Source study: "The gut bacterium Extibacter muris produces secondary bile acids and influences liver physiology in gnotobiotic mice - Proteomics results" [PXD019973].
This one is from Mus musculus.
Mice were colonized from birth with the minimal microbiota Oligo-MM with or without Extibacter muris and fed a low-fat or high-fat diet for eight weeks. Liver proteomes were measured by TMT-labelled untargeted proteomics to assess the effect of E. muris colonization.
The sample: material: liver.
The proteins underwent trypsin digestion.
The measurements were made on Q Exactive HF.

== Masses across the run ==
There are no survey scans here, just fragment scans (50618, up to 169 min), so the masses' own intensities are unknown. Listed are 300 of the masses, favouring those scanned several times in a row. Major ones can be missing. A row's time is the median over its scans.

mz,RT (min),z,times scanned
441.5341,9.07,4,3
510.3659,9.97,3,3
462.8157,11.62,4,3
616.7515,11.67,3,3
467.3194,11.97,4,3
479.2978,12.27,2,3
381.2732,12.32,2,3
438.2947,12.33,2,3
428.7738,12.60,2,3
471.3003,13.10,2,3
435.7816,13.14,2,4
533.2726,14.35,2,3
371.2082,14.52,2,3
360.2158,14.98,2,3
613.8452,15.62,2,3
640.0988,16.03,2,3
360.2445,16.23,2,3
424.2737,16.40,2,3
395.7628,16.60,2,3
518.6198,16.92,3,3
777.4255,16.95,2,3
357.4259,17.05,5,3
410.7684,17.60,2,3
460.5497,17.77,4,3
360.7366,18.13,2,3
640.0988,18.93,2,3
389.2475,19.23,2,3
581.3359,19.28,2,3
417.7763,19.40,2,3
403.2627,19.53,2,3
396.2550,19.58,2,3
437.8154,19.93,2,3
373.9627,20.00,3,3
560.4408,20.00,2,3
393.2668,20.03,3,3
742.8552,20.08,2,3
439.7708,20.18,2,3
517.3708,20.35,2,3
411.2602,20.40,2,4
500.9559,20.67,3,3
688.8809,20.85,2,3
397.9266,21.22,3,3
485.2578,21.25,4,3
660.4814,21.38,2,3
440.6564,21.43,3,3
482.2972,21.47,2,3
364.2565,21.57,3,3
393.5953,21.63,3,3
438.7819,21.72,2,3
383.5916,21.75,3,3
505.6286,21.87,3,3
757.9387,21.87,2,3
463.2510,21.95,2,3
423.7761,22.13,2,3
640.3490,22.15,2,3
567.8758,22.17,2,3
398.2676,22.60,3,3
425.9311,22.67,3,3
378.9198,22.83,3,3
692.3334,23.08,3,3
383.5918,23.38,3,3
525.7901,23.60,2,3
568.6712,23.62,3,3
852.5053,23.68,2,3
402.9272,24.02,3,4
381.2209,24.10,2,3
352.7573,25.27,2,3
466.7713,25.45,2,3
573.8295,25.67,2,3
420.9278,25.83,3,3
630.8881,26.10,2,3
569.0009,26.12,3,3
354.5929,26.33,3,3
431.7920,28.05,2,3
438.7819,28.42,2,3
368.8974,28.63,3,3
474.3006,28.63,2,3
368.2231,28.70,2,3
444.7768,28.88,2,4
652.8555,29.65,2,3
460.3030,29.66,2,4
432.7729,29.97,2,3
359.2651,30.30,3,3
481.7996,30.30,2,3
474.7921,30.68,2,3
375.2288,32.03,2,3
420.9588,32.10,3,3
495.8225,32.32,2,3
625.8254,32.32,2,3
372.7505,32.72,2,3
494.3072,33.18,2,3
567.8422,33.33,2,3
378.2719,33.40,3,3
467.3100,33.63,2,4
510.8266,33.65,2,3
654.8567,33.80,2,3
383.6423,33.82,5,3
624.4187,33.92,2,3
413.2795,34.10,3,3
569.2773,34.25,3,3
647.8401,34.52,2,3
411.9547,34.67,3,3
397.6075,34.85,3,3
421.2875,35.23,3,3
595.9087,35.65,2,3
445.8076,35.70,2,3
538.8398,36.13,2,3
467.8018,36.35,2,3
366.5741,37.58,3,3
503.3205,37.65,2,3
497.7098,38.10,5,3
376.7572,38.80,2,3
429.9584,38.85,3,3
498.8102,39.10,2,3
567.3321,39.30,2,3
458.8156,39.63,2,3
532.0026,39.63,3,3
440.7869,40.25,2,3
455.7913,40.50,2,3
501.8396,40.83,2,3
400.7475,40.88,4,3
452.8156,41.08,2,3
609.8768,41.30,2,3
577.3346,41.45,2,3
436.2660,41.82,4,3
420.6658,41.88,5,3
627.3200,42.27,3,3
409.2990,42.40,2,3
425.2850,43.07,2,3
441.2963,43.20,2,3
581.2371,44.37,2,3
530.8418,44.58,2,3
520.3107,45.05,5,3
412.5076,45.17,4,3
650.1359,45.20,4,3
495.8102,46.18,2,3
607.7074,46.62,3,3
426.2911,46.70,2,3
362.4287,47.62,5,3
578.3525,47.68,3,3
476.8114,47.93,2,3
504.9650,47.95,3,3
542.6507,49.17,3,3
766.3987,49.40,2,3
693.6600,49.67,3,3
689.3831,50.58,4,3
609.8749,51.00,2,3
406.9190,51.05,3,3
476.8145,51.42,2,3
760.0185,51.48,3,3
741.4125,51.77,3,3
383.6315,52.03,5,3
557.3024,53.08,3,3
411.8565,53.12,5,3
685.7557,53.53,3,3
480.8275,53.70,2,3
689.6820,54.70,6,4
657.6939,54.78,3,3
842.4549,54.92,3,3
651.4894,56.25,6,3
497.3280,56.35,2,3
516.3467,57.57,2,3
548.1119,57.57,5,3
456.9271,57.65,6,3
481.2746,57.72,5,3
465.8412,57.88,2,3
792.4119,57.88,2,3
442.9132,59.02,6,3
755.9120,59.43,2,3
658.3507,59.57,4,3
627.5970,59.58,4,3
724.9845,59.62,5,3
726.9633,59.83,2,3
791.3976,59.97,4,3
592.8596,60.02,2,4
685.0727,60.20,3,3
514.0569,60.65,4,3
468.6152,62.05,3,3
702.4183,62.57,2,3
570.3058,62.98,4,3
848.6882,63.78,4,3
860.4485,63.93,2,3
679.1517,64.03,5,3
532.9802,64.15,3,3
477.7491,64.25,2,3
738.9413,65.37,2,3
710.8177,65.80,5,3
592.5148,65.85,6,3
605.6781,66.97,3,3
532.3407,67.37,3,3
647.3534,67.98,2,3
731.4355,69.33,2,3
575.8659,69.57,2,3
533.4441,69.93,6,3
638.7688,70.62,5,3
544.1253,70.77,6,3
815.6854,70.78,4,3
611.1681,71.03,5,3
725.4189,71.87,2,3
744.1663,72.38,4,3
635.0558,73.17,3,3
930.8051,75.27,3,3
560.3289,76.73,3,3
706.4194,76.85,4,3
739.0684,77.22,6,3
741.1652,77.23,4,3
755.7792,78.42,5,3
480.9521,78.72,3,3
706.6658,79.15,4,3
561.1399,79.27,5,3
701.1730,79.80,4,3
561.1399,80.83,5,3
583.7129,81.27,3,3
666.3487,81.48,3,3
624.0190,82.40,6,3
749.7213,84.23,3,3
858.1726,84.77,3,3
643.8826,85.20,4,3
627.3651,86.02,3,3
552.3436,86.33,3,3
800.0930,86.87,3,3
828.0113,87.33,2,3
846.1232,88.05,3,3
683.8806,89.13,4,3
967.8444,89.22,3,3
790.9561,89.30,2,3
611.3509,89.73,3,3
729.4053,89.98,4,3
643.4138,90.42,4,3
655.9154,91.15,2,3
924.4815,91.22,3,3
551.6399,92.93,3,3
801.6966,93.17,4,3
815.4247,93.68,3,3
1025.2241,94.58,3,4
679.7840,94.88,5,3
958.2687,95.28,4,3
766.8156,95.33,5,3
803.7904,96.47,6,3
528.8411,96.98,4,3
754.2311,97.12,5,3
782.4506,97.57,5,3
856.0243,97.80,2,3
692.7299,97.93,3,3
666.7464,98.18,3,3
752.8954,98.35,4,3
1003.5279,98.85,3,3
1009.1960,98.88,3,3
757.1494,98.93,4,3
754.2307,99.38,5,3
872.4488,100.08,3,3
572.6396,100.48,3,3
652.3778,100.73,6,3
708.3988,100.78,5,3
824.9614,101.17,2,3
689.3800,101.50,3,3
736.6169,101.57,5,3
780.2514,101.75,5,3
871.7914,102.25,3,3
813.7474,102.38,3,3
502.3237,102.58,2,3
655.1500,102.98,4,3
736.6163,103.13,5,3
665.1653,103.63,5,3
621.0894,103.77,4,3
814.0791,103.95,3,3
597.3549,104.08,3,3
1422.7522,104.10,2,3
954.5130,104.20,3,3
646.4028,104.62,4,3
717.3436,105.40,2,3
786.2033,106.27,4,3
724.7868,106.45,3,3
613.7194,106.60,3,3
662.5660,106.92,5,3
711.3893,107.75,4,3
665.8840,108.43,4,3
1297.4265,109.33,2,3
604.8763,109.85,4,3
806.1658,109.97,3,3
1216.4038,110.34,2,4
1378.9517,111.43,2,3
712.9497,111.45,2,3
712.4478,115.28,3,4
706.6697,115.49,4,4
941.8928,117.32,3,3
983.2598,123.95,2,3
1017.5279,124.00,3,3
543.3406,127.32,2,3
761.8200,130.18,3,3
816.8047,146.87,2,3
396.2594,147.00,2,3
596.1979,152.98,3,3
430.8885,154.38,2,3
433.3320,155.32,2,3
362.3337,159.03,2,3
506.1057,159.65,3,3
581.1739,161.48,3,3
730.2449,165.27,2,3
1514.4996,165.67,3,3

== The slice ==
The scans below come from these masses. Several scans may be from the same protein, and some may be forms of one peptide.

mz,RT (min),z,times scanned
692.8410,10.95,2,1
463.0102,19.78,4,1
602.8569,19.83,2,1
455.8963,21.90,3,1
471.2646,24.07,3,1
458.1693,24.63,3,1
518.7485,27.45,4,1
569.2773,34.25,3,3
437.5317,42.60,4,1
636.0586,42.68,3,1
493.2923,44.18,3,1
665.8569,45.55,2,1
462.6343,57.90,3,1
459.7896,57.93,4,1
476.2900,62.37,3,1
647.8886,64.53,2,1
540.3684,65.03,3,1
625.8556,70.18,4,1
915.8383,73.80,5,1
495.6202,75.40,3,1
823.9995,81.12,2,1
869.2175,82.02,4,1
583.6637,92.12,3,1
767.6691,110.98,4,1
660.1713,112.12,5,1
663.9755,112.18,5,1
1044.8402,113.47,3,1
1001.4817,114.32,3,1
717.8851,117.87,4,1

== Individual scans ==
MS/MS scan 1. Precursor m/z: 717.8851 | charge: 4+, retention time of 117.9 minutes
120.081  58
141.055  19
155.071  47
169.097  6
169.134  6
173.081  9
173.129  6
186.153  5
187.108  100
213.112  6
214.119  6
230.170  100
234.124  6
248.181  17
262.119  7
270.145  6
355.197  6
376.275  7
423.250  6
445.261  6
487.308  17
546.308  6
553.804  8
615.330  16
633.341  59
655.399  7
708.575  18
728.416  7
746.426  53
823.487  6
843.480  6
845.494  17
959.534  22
Peak assignments:
- 120.081: imm F
- 169.097: y2-H2O
- 187.108: y2
- 214.119: VN internal
- 230.170: whole tag
- 234.124: NF-CO internal
- 262.119: NF internal
- 355.197: y4
- 445.261: b3
- 487.308: EK(tmt) internal
- 546.308: b4
- 615.330: b5-H2O
- 633.341: b5
- 655.399: EK(tmt)PA internal
- 728.416: b6-H2O
- 746.426: b6
- 823.487: y6-H2O
- 845.494: b7
- 959.534: b8
Peptide matches: {"(tmt)-SAGTSLVNFFSSLMNLEEK(tmt)PAPA": 0.90}
From: Apolipoprotein A-II (Apoa2, Q6LD55)

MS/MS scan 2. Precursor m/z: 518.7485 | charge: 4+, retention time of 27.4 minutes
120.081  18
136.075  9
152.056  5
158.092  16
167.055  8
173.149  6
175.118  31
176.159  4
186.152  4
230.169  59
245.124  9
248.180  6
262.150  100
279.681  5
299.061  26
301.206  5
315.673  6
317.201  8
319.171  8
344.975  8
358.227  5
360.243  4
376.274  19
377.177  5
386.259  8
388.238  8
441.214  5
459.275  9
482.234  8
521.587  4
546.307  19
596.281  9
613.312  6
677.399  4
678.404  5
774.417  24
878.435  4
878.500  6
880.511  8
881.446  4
Peak assignments:
- 120.081: imm F
- 136.075: imm Y
- 158.092: y1-NH3
- 175.118: y1
- 230.169: whole tag
- 245.124: y2-NH3
- 262.150: y2
- 315.673: b3++
- 319.171: y3
- 441.214: y7++
- 482.234: y4
- 596.281: b9++
- 613.312: b3-NH3
Peptide matches: {"(tmt)-ERDQGGFGDRNEYGSR": 0.90}
From: Far upstream element-binding protein 2 (Khsrp, Q3U0V1)

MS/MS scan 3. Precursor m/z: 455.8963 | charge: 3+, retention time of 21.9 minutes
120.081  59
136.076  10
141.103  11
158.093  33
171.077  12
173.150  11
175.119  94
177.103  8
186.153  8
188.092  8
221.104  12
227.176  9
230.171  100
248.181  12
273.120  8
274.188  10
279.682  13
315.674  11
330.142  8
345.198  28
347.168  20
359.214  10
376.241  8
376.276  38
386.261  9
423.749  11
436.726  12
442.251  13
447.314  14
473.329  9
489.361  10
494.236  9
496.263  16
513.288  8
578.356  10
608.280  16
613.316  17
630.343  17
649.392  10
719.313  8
Peak assignments:
- 120.081: imm F
- 158.093: y1-NH3
- 175.119: y1
- 230.171: whole tag
- 273.120: y2-NH3
- 315.674: b3++
- 330.142: y3-NH3
- 347.168: y3
- 359.214: b1
- 436.726: b6++
- 494.236: y4
- 608.280: y6
- 613.316: b3-NH3
- 630.343: b3
- 719.313: y7-NH3
Peptide matches: {"(tmt)-ERDQGGFGDR": 0.99}
From: Far upstream element-binding protein 2 (Khsrp, Q3U0V1)

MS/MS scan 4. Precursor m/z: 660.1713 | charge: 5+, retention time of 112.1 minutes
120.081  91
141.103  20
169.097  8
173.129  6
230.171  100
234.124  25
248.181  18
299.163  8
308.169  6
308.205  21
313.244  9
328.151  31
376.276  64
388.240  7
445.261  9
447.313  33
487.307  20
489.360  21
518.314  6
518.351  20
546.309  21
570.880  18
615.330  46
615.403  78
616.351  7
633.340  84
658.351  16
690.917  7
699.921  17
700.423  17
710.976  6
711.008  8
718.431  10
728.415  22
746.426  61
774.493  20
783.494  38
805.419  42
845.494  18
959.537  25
Compared with scan 1, the neutral mass is about 428.31 Da heavier. Shared peaks include that scan's b3, b4, b5, b6, b7 and b8. Moved by the same mass: that scan's y2 to 615.403 (y4 here), y4 to 783.494 (y6 here).
Peak assignments:
- 120.081: imm F
- 141.103: PA-CO internal
- 169.097: PA internal
- 230.171: whole tag
- 308.205: y4++
- 376.276: y1
- 388.240: b2
- 445.261: b3
- 447.313: y2
- 487.307: EK(tmt) internal
- 518.314: a4
- 518.351: y3
- 546.309: b4
- 570.880: y7++
- 615.330: b5-H2O
- 615.403: y4
- 616.351: EEK(tmt) internal
- 633.340: b5
- 690.917: y9-H2O++
- 699.921: y9++
- 700.423: y9++ isotope
- 718.431: a6
- 728.415: b6-H2O
- 746.426: b6
- 783.494: y6
- 845.494: b7
- 959.537: b8
Peptide matches: {"(tmt)-SAGTSLVNFFSSLMNLEEK(tmt)PAPAAK(tmt)": 0.99}
From: Apolipoprotein A-II (Apoa2, Q6LD55)

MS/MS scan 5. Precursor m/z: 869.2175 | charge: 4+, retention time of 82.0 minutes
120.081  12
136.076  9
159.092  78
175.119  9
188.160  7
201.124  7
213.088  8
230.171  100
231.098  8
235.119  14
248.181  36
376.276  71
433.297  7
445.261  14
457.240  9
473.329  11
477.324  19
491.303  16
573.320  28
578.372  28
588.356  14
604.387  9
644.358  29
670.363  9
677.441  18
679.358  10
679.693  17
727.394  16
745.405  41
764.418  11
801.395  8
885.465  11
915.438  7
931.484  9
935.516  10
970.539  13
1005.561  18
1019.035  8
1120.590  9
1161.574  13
Peak assignments:
- 159.092: imm W
- 213.088: TE-H2O internal
- 230.171: whole tag
- 231.098: TE internal
- 235.119: PH internal
- 376.276: y1
- 445.261: b3
- 491.303: y2
- 573.320: b4
- 604.387: y3
- 644.358: b5
- 727.394: b6-H2O
- 745.405: b6
- 764.418: y4
- 931.484: b7
- 935.516: PHEK(tmt)VD internal
- 970.539: y13++
- 1005.561: y7
- 1120.590: y8
- 1161.574: b9
Peptide matches: {"(tmt)-SGAQATWTEVSWPHEK(tmt)VDGALC(cam)LDK(tmt) via the M+1 peak": 0.90}
From: Hemopexin (Hpx, Q91X72)

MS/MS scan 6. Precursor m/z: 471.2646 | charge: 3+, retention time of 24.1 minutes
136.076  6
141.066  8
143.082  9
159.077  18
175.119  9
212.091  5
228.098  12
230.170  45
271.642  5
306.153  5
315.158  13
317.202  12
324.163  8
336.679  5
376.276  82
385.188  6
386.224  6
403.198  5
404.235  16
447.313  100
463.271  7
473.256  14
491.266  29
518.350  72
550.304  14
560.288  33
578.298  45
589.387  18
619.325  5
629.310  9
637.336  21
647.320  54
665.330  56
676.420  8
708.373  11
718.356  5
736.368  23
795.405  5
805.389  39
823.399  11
Peak assignments:
- 141.066: SA-H2O internal
- 143.082: AA internal
- 159.077: SA internal
- 230.170: whole tag
- 317.202: b1
- 376.276: y1
- 386.224: b2-H2O
- 404.235: b2
- 447.313: y2
- 463.271: a3
- 473.256: b3-H2O
- 491.266: b3
- 518.350: y3
- 550.304: a4
- 560.288: b4-H2O
- 578.298: b4
- 589.387: y4
- 637.336: a5
- 647.320: b5-H2O
- 665.330: b5
- 676.420: y5
- 708.373: a6
- 718.356: b6-H2O
- 736.368: b6
- 795.405: a7
- 805.389: b7-H2O
- 823.399: b7
Peptide matches: {"(tmt)-SSSSSASAAAK(tmt)": 0.99}
From: Hydroxyacyl-coenzyme A dehydrogenase, mitochondrial (Hadh, Q61425)

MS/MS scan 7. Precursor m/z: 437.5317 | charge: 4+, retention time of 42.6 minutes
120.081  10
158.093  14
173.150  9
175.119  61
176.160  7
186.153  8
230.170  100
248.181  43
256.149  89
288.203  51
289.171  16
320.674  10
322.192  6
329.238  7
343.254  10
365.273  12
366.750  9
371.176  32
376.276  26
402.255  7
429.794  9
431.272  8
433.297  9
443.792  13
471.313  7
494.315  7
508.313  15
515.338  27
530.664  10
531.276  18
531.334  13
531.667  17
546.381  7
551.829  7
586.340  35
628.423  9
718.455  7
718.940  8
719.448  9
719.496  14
Peak assignments:
- 158.093: y1-NH3
- 175.119: y1
- 230.170: whole tag
- 366.750: y4++
- 431.272: y5++
- 443.792: b4++
- 508.313: b5++
- 551.829: b6++
Peptide matches: {"(tmt)-K(tmt)GIEESLK(tmt)R": 0.99}
From: Hydroxyacyl-coenzyme A dehydrogenase, mitochondrial (Hadh, Q61425)

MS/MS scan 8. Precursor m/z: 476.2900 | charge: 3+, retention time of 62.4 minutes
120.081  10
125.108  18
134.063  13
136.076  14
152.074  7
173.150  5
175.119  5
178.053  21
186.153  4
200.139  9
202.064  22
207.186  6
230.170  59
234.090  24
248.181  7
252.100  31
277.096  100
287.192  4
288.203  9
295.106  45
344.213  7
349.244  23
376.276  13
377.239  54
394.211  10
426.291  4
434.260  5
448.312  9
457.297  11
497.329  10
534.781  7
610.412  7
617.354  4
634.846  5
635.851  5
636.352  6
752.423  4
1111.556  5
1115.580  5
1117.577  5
Peak assignments: nothing assigned
Peptide matches: none found

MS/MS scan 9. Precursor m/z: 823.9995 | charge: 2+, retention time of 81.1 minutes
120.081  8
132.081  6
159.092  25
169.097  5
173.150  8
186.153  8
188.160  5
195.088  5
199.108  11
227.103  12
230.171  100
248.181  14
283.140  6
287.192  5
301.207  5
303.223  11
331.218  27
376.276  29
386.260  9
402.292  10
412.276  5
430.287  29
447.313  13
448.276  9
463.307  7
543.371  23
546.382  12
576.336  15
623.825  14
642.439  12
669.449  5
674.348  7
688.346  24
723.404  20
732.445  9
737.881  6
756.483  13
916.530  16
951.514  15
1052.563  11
Peak assignments:
- 230.171: whole tag
- 303.223: a1
- 331.218: b1
- 376.276: y1
- 402.292: a2
- 412.276: b2-H2O
- 430.287: b2
- 447.313: y2
- 543.371: b3
- 546.382: y3
- 642.439: b4
- 756.483: b5
Peptide matches: {"(tmt)-TVIVNMVDVAK(tmt)": 0.99}
From: Eukaryotic translation initiation factor 5 (Eif5, P59325)

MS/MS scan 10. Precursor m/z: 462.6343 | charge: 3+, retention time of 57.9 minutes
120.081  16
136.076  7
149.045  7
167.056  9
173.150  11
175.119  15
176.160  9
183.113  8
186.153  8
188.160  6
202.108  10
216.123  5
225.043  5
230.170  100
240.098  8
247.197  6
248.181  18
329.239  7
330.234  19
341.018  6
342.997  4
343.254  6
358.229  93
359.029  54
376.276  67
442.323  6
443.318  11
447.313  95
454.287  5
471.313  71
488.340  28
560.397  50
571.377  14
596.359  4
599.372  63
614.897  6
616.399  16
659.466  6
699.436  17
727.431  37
Peak assignments:
- 230.170: whole tag
- 330.234: y4++
- 358.229: b1
- 376.276: y1
- 443.318: a2
- 447.313: y2
- 454.287: b2-NH3
- 471.313: b2
- 560.397: y3
- 571.377: a3
- 599.372: b3
- 659.466: y4
- 699.436: a4
- 727.431: b4
Peptide matches: {"(tmt)-QLQQVIAK(tmt)": 0.99}
From: Fibrinogen alpha chain (Fga, E9PV24)

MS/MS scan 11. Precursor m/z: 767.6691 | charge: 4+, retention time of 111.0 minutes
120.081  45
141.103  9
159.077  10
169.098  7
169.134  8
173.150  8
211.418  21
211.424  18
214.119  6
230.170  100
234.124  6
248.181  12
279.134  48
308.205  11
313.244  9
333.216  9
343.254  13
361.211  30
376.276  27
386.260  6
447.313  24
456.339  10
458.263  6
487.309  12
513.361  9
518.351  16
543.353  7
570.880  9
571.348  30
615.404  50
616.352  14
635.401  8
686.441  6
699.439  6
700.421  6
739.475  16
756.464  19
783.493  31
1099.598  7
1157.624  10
Relative to scan 4, the neutral mass is about 229.17 Da lighter. The peaks in common include that scan's y1, y2, y3, y4, y4++, y6 and y7++.
Peak assignments:
- 120.081: imm F
- 159.077: b2
- 230.170: whole tag
- 308.205: y4++
- 376.276: y1
- 447.313: y2
- 518.351: y3
- 570.880: y7++
- 615.404: y4
- 616.352: EEK(tmt) internal
- 635.401: y8++
- 686.441: y5
- 756.464: y10++
- 783.493: y6
Peptide matches: {"SAGTSLVNFFSSLMNLEEK(tmt)PAPAAK(tmt)": 0.90}
From: Apolipoprotein A-II (Apoa2, Q6LD55)

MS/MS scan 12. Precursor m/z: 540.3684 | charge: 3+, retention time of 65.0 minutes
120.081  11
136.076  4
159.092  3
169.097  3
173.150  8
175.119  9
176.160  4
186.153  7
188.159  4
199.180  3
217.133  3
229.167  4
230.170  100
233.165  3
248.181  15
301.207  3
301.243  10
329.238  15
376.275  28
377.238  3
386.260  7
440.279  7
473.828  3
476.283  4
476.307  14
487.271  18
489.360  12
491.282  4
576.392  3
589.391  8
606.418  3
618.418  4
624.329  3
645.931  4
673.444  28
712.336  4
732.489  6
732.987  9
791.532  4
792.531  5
Peak assignments:
- 120.081: imm F
- 230.170: whole tag
- 301.243: a1
- 329.238: b1
- 376.275: y1
- 473.828: b4++
- 476.307: b2
- 489.360: y2
- 576.392: y3
- 589.391: b3
- 618.418: FIK(tmt) internal
- 645.931: y7++
- 673.444: y4
Peptide matches: {"(tmt)-VFIK(tmt)PSIK(tmt)": 0.99}
From: Flavin-containing monooxygenase 1 (Fmo1, P50285)

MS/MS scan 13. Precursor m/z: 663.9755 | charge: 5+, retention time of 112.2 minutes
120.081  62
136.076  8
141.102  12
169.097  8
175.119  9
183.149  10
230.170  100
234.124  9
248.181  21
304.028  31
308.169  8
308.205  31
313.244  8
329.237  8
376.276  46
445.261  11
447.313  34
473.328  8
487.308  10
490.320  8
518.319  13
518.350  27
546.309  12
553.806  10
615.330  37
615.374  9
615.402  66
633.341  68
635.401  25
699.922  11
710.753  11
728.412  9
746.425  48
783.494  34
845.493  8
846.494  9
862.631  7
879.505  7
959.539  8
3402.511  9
Peak assignments:
- 120.081: imm F
- 141.102: PA-CO internal
- 169.097: PA internal
- 230.170: whole tag
- 308.205: y4++
- 376.276: y1
- 445.261: b3
- 447.313: y2
- 487.308: EK(tmt) internal
- 518.350: y3
- 546.309: b4
- 615.330: b5-H2O
- 615.402: y4
- 633.341: b5
- 635.401: y8++
- 699.922: y9++
- 728.412: b6-H2O
- 746.425: b6
- 783.494: y6
- 845.493: b7
- 846.494: b7 isotope
- 959.539: b8
Peptide matches: {"(tmt)-SAGTSLVNFFSSLM(ox)NLEEK(tmt)PAPAAK(tmt) via the M+3 peak": 0.85, "something else": 0.15}
From: Apolipoprotein A-II (Apoa2, Q6LD55)

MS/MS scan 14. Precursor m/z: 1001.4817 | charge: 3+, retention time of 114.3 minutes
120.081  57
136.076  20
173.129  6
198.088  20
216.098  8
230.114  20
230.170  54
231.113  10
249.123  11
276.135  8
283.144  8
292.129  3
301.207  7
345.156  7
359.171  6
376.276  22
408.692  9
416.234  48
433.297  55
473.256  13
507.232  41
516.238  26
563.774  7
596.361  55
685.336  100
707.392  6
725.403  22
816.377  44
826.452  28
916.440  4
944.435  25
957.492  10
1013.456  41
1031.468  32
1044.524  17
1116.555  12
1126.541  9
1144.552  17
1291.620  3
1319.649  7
Peak assignments:
- 120.081: imm F
- 136.076: imm Y
- 198.088: QS-H2O internal
- 216.098: QS internal
- 230.114: TQ internal
- 230.170: whole tag
- 231.113: FT-H2O internal
- 249.123: FT internal
- 276.135: FQ internal
- 292.129: QY internal
- 301.207: b1
- 376.276: y1
- 416.234: b2
- 433.297: y2
- 473.256: b3
- 596.361: y3
- 685.336: b5
- 707.392: y4-H2O
- 725.403: y4
- 816.377: b6
- 826.452: y5
- 916.440: a7
- 944.435: b7
- 957.492: y6
- 1013.456: b8-H2O
- 1031.468: b8
- 1044.524: y7
- 1116.555: a9
- 1126.541: b9-H2O
- 1144.552: b9
- 1291.620: b10
- 1319.649: y9
Peptide matches: {"(tmt)-ADGPDMQSLFTQYFQSMTEYGK(tmt)": 0.99}
From: Apolipoprotein A-II (Apoa2, Q6LD55)

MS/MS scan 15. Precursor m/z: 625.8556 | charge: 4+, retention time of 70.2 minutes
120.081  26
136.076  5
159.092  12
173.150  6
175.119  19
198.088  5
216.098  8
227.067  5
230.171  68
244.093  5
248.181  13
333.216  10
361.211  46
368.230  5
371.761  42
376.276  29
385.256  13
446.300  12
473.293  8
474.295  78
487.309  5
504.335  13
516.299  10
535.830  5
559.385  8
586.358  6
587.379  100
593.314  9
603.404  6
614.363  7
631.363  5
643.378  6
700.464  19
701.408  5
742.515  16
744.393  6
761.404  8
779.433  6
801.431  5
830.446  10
Peak assignments:
- 175.119: y1
- 198.088: SQ-H2O internal
- 216.098: SQ internal
- 230.171: whole tag
- 244.093: QD internal
- 333.216: a1
- 361.211: b1
- 368.230: y3-NH3
- 371.761: y4++
- 385.256: y3
- 446.300: a2
- 473.293: DK(tmt) internal
- 474.295: b2
- 535.830: y7++
- 559.385: a3
- 586.358: y8++
- 587.379: b3
- 643.378: y9++
- 700.464: b4
- 742.515: y4
- 779.433: y12++
Peptide matches: {"(tmt)-MILIQDGSQNTNVDK(tmt)PLR": 0.99}
From: Far upstream element-binding protein 2 (Khsrp, Q3U0V1)

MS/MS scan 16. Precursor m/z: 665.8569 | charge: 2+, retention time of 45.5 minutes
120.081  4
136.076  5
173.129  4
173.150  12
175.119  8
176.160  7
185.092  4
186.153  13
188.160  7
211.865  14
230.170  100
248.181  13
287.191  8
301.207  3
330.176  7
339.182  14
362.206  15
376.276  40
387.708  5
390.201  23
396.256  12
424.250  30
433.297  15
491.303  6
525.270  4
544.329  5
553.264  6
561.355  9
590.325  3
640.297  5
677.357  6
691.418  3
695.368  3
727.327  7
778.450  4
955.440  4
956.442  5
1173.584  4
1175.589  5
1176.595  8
Peak assignments:
- 136.076: imm Y
- 230.170: whole tag
- 362.206: a1
- 376.276: y1
- 390.201: b1
- 491.303: y2
- 525.270: a2
- 553.264: b2
- 640.297: b3
- 691.418: y4
- 727.327: b4
- 778.450: y5
- 955.440: b6
- 956.442: b6 isotope
Peptide matches: {"(tmt)-C(cam)YSSIDK(tmt)": 0.99}
From: Hemopexin (Hpx, Q91X72)

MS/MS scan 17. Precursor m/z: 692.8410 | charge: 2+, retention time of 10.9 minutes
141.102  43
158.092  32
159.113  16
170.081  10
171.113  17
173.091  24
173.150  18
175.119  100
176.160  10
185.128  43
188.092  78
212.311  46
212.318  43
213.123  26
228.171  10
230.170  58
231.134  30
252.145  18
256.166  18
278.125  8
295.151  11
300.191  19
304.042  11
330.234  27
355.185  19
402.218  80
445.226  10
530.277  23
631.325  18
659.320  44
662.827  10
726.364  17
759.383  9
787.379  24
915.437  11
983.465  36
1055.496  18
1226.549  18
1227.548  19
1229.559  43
Peak assignments:
- 158.092: y1-NH3
- 175.119: y1
- 230.170: whole tag
- 295.151: y2-NH3
- 402.218: b2
- 530.277: b3
- 631.325: a4
- 659.320: b4
- 726.364: y6
- 759.383: a5
- 787.379: b5
- 915.437: b6
- 983.465: y8
- 1055.496: b8-H2O
Peptide matches: {"(tmt)-GDQEQQGTHR": 0.99}
From: Antigen-presenting glycoprotein CD1d1 (Cd1d1, P11609) (or a close relative)

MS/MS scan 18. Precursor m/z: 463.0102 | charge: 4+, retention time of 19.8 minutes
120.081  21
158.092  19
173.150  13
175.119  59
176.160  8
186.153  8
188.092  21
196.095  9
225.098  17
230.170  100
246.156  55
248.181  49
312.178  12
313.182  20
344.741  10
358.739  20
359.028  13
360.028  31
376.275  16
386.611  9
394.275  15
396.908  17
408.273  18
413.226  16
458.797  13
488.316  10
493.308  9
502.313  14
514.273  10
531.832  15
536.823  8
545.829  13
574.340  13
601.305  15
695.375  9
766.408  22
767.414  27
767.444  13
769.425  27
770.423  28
Peak assignments:
- 158.092: y1-NH3
- 175.119: y1
- 230.170: whole tag
- 312.178: y2
- 358.739: b2++
- 408.273: b3++
- 413.226: y3
- 458.797: b4++
- 493.308: b5-H2O++
- 502.313: b5++
- 514.273: y4
- 536.823: b6-H2O++
- 545.829: b6++
- 574.340: b7++
- 601.305: y5
- 769.425: b11++
Peptide matches: {"(tmt)-EK(tmt)VTSSGTSTTHR": 0.99}
From: Fibrinogen alpha chain (Fga, E9PV24)

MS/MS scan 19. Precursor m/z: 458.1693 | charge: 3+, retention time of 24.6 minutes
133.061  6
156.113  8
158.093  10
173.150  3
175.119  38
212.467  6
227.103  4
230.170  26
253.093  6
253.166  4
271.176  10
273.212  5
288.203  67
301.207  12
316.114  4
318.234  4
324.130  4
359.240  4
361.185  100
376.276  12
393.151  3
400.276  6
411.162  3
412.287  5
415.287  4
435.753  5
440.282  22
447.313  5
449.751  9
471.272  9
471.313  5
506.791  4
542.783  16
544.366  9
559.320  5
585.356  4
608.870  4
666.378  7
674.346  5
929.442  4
Peak assignments: nothing assigned
Peptide matches: no peptide assigned

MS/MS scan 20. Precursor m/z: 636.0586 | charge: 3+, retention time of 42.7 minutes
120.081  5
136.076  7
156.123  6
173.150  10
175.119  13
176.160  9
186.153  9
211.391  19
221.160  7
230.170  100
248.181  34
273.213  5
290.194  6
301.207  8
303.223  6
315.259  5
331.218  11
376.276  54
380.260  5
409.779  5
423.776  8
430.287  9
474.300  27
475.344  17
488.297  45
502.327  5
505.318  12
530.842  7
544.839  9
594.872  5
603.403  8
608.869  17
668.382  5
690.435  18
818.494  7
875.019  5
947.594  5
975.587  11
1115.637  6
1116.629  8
Peak assignments:
- 230.170: whole tag
- 273.213: a1
- 301.207: b1
- 376.276: y1
- 380.260: b3++
- 423.776: b4++
- 475.344: y2
- 488.297: b5++
- 544.839: b6++
- 603.403: y3
- 608.869: b7++
- 690.435: y4
- 818.494: y5
- 947.594: a5
- 975.587: b5
Peptide matches: {"(tmt)-AK(tmt)TSEIQSQVK(tmt)": 0.99}
From: Apolipoprotein A-II (Apoa2, Q6LD55)

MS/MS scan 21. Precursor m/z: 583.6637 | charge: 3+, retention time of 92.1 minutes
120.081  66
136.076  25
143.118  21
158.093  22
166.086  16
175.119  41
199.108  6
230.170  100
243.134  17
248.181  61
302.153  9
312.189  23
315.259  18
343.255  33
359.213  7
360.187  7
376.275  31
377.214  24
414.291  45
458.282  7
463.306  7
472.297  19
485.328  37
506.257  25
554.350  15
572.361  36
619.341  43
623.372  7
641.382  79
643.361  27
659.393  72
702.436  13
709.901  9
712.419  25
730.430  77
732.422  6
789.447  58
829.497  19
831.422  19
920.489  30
Peak assignments:
- 158.093: y1-NH3
- 175.119: y1
- 230.170: whole tag
- 243.134: IE internal
- 302.153: AVM internal
- 315.259: a1
- 343.255: b1
- 360.187: y3-NH3
- 377.214: y3
- 414.291: b2
- 485.328: b3
- 506.257: y4
- 554.350: b4-H2O
- 572.361: b4
- 619.341: y5
- 641.382: b5-H2O
- 659.393: b5
- 702.436: a6
- 712.419: b6-H2O
- 730.430: b6
- 732.422: y6
- 789.447: y7
- 829.497: b7
- 920.489: y8
Peptide matches: {"(tmt)-IAASSAVMGLIETTR": 0.99}
From: Enoyl-CoA hydratase domain-containing protein 2, mitochondrial (Echdc2, Q3TLP5)

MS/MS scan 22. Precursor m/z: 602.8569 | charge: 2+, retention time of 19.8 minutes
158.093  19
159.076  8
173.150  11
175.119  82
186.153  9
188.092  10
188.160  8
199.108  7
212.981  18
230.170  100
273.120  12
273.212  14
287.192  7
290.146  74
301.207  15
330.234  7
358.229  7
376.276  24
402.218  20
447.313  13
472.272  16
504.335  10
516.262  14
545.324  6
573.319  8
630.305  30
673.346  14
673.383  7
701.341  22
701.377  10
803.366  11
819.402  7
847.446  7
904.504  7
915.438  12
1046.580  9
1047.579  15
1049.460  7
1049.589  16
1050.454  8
Peak assignments:
- 230.170: whole tag
- 273.212: a1
- 301.207: b1
- 330.234: a2
- 358.229: b2
- 376.276: y1
- 472.272: b3
- 504.335: y2
- 545.324: a4
- 573.319: b4
- 673.383: a5
- 701.377: b5
- 904.504: y6
Peptide matches: {"(tmt)-AGNTQQK(tmt)": 0.99}
From: Abscission/NoCut checkpoint regulator (Zfyve19, Q9DAZ9)

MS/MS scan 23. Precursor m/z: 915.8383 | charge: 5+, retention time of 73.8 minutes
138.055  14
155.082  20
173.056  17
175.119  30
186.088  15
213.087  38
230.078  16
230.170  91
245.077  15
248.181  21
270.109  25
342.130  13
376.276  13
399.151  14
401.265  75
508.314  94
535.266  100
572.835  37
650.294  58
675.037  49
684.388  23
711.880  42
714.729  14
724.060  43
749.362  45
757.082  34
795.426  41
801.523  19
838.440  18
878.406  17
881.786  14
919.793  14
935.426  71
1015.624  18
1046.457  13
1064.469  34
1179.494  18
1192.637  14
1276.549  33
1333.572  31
Peak assignments:
- 155.082: GP internal
- 173.056: DG internal
- 175.119: y1
- 186.088: GQ internal
- 213.087: PD internal
- 230.078: DGG internal
- 230.170: whole tag
- 245.077: DE internal
- 270.109: GPD internal
- 342.130: PDE internal
- 399.151: GPDE internal
- 401.265: b3++
- 508.314: b5++
- 535.266: y4
- 572.835: b6++
- 650.294: y5
- 675.037: b11+++
- 711.880: b8++
- 724.060: b12+++
- 749.362: y6
- 757.082: b13+++
- 795.426: b14+++
- 801.523: b3
- 838.440: b15+++
- 878.406: y7
- 919.793: b17+++
- 935.426: y8
- 1015.624: b5
- 1046.457: y9-H2O
- 1064.469: y9
- 1179.494: y10
- 1192.637: b14++
- 1276.549: y11
- 1333.572: y12
Peptide matches: {"(tmt)-K(tmt)VDVDEYDENK(tmt)FVDEEDGGDGQAGPDEGEVDSC(cam)LR": 0.90}
From: Actin-related protein 2/3 complex subunit 5 (Arpc5, Q9CPW4)

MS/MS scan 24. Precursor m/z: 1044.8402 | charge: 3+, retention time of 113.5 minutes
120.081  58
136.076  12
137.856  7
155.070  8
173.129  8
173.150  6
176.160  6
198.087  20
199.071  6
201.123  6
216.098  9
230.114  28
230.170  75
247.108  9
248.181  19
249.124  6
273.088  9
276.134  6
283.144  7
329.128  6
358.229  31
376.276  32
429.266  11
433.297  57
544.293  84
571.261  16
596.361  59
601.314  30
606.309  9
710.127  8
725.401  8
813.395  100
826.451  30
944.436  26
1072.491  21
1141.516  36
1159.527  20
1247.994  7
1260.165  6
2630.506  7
Peak assignments:
- 120.081: imm F
- 136.076: imm Y
- 173.129: SL-CO internal
- 198.087: QS-H2O internal
- 201.123: SL internal
- 216.098: QS internal
- 230.114: TQ internal
- 230.170: whole tag
- 249.124: FT internal
- 276.134: FQ internal
- 358.229: b1
- 376.276: y1
- 429.266: b2
- 433.297: y2
- 544.293: b3
- 596.361: y3
- 601.314: b4
- 725.401: y4
- 813.395: b6
- 826.451: y5
- 944.436: b7
- 1072.491: b8
- 1141.516: b9-H2O
- 1159.527: b9
Peptide matches: {"(tmt)-QADGPDMQSLFTQYFQSMTEYGK(tmt) via the M+2 peak": 0.98}
From: Apolipoprotein A-II (Apoa2, Q6LD55)

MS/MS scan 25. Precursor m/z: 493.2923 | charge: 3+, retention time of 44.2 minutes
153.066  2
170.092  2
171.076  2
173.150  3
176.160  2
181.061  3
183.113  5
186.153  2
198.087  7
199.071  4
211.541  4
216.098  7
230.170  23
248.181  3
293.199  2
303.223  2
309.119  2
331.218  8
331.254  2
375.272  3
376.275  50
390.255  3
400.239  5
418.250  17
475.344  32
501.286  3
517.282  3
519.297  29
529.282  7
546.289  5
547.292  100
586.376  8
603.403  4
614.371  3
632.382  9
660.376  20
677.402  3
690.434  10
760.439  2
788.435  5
Relative to scan 20, the neutral mass is about 428.30 Da lighter. Recurring here: that scan's y1, y2, y3 and y4. Shifted by that mass: that scan's b5 to 547.292 (b3 here).
Peak assignments:
- 198.087: QS-H2O internal
- 216.098: QS internal
- 230.170: whole tag
- 303.223: a1
- 331.218: b1
- 376.275: y1
- 390.255: a2
- 400.239: b2-H2O
- 418.250: b2
- 475.344: y2
- 519.297: a3
- 529.282: b3-H2O
- 547.292: b3
- 586.376: y3-NH3
- 603.403: y3
- 632.382: a4
- 660.376: b4
- 690.434: y4
- 760.439: a5
- 788.435: b5
Peptide matches: {"(tmt)-TSEIQSQVK(tmt)": 0.99}
From: Apolipoprotein A-II (Apoa2, Q6LD55)

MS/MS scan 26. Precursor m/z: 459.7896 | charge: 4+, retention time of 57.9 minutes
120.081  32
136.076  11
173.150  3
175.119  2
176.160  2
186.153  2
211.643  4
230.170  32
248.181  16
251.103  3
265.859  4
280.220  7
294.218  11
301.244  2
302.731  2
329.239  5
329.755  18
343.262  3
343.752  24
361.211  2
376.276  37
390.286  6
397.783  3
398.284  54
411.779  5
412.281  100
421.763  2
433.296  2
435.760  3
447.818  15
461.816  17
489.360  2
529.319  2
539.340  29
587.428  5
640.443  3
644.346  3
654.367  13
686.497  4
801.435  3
Peak assignments:
- 120.081: imm F
- 136.076: imm Y
- 230.170: whole tag
- 294.218: b1++
- 343.752: b2++
- 376.276: y1
- 412.281: b3++
- 461.816: b4++
- 539.340: y2
- 587.428: b1
- 654.367: y3
- 686.497: b2
- 801.435: y4
Peptide matches: {"(tmt)-K(tmt)VHVIFN(deam)YK(tmt)": 0.99}
From: Calreticulin (Calr, P14211)

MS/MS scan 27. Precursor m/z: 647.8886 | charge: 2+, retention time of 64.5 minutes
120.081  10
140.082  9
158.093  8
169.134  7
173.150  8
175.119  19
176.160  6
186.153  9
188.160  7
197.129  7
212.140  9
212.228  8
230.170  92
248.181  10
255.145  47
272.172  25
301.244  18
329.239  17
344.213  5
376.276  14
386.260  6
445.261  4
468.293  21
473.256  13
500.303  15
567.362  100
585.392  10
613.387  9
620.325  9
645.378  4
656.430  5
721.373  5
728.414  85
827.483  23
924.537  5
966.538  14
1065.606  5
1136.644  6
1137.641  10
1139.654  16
Peak assignments:
- 158.093: y1-NH3
- 169.134: VP-CO internal
- 175.119: y1
- 197.129: VP internal
- 230.170: whole tag
- 255.145: y2-NH3
- 272.172: y2
- 301.244: a1
- 329.239: b1
- 386.260: b2
- 468.293: y4
- 500.303: b4
- 567.362: y5
- 585.392: a5
- 613.387: b5
- 728.414: b6
- 827.483: b7
- 924.537: b8
- 966.538: y10
Peptide matches: {"(tmt)-VGGGIDVPVPR": 0.99}
From: Far upstream element-binding protein 2 (Khsrp, Q3U0V1)

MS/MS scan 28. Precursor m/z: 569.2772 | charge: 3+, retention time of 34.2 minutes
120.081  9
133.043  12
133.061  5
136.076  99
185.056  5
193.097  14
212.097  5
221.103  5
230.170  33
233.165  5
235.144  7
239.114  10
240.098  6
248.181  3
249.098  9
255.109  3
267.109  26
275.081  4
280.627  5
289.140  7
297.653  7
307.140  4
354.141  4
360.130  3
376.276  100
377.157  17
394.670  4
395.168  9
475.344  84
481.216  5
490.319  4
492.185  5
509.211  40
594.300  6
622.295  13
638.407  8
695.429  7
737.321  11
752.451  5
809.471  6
Peak assignments:
- 133.043: imm C(cam)
- 136.076: imm Y
- 230.170: whole tag
- 239.114: a2
- 249.098: b2-H2O
- 255.109: b4++
- 267.109: b2
- 275.081: C(cam)GG internal
- 376.276: y1
- 377.157: b3-H2O
- 395.168: b3
- 475.344: y2
- 481.216: a4
- 492.185: b4-NH3
- 509.211: b4
- 594.300: a5
- 622.295: b5
- 638.407: y3
- 695.429: y4
- 737.321: b6
- 752.451: y5
- 809.471: y6
Peptide matches: {"HEQNIDC(cam)GGGYVK(tmt)": 0.99}
From: Calreticulin (Calr, P14211)

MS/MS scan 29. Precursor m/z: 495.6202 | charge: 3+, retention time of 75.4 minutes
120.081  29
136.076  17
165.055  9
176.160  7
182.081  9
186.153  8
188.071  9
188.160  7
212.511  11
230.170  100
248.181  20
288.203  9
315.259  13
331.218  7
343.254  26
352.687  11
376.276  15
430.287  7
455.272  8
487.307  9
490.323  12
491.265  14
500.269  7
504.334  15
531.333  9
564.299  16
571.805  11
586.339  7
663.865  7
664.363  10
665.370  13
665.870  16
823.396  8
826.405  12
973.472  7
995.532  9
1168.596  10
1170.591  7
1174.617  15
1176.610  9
Peak assignments:
- 120.081: imm F
- 230.170: whole tag
- 315.259: a1
- 343.254: b1
- 376.276: y1
- 487.307: y2-NH3
- 490.323: b2
- 504.334: y2
- 571.805: y8++
- 995.532: y7
Peptide matches: {"(tmt)-LFPSGLDQK(tmt) plus a sodium ion in place of a proton (+21.982 Da), site not determined": 0.90}
From: Calreticulin (Calr, P14211)

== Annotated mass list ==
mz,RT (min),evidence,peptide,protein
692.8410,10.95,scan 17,(tmt)-GDQEQQGTHR,Cd1d1 (or a close relative)
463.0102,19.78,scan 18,(tmt)-EK(tmt)VTSSGTSTTHR,Fga
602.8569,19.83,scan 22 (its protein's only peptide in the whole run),(tmt)-AGNTQQK(tmt),Zfyve19 (rests on one peptide)
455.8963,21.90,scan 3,(tmt)-ERDQGGFGDR,Khsrp
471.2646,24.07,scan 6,(tmt)-SSSSSASAAAK(tmt),Hadh
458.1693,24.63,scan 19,no label,-
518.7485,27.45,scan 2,(tmt)-ERDQGGFGDRNEYGSR,Khsrp
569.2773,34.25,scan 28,HEQNIDC(cam)GGGYVK(tmt),Calr
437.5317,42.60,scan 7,(tmt)-K(tmt)GIEESLK(tmt)R,Hadh
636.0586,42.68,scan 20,(tmt)-AK(tmt)TSEIQSQVK(tmt),Apoa2
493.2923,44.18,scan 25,(tmt)-TSEIQSQVK(tmt),Apoa2
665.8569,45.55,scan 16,(tmt)-C(cam)YSSIDK(tmt),Hpx
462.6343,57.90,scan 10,(tmt)-QLQQVIAK(tmt),Fga
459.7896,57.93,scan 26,(tmt)-K(tmt)VHVIFN(deam)YK(tmt),Calr
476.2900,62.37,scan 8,no label,-
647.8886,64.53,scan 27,(tmt)-VGGGIDVPVPR,Khsrp
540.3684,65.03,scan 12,(tmt)-VFIK(tmt)PSIK(tmt),Fmo1
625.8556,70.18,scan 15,(tmt)-MILIQDGSQNTNVDK(tmt)PLR,Khsrp
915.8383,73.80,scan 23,(tmt)-K(tmt)VDVDEYDENK(tmt)FVDEEDGGDGQAGPDEGEVDSC(cam)LR,Arpc5
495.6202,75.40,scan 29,(tmt)-LFPSGLDQK(tmt) with a sodium ion in place of a proton (+21.982 Da); the site is not settled,Calr
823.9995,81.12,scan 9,(tmt)-TVIVNMVDVAK(tmt),Eif5
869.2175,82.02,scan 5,(tmt)-SGAQATWTEVSWPHEK(tmt)VDGALC(cam)LDK(tmt) via the M+1 peak,Hpx
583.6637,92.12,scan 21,(tmt)-IAASSAVMGLIETTR,Echdc2
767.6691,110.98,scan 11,SAGTSLVNFFSSLMNLEEK(tmt)PAPAAK(tmt),Apoa2
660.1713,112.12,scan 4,(tmt)-SAGTSLVNFFSSLMNLEEK(tmt)PAPAAK(tmt),Apoa2
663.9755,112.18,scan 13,(tmt)-SAGTSLVNFFSSLM(ox)NLEEK(tmt)PAPAAK(tmt) via the M+3 peak,Apoa2
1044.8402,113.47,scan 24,(tmt)-QADGPDMQSLFTQYFQSMTEYGK(tmt) via the M+2 peak,Apoa2
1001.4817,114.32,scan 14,(tmt)-ADGPDMQSLFTQYFQSMTEYGK(tmt),Apoa2
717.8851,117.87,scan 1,(tmt)-SAGTSLVNFFSSLMNLEEK(tmt)PAPA,Apoa2

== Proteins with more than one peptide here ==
- Scans 1, 4, 11, 13, 14, 20, 24 and 25: 6 peptides of Apolipoprotein A-II (Apoa2, Q6LD55). These scans cover residues 24-46, 52-62 and 78-102 of its 102 residues.
- Scans 2, 3, 15 and 27: 4 peptides of Far upstream element-binding protein 2 (Khsrp, Q3U0V1). These scans cover residues 268-285 and 306-332 of its 748 residues.
- Scans 5 and 16: 2 peptides of Hemopexin (Hpx, Q91X72). These scans cover residues 385-409 and 433-439 of its 460 residues.
- Scans 6 and 7: 2 peptides of Hydroxyacyl-coenzyme A dehydrogenase, mitochondrial (Hadh, Q61425). These scans cover residues 13-23 and 68-76 of its 314 residues.
- Scans 10 and 18: 2 peptides of Fibrinogen alpha chain (Fga, E9PV24). These scans cover residues 204-211 and 394-406 of its 789 residues.
- Scans 26, 28 and 29: 3 peptides of Calreticulin (Calr, P14211). These scans cover residues 99-120 and 143-151 of its 416 residues.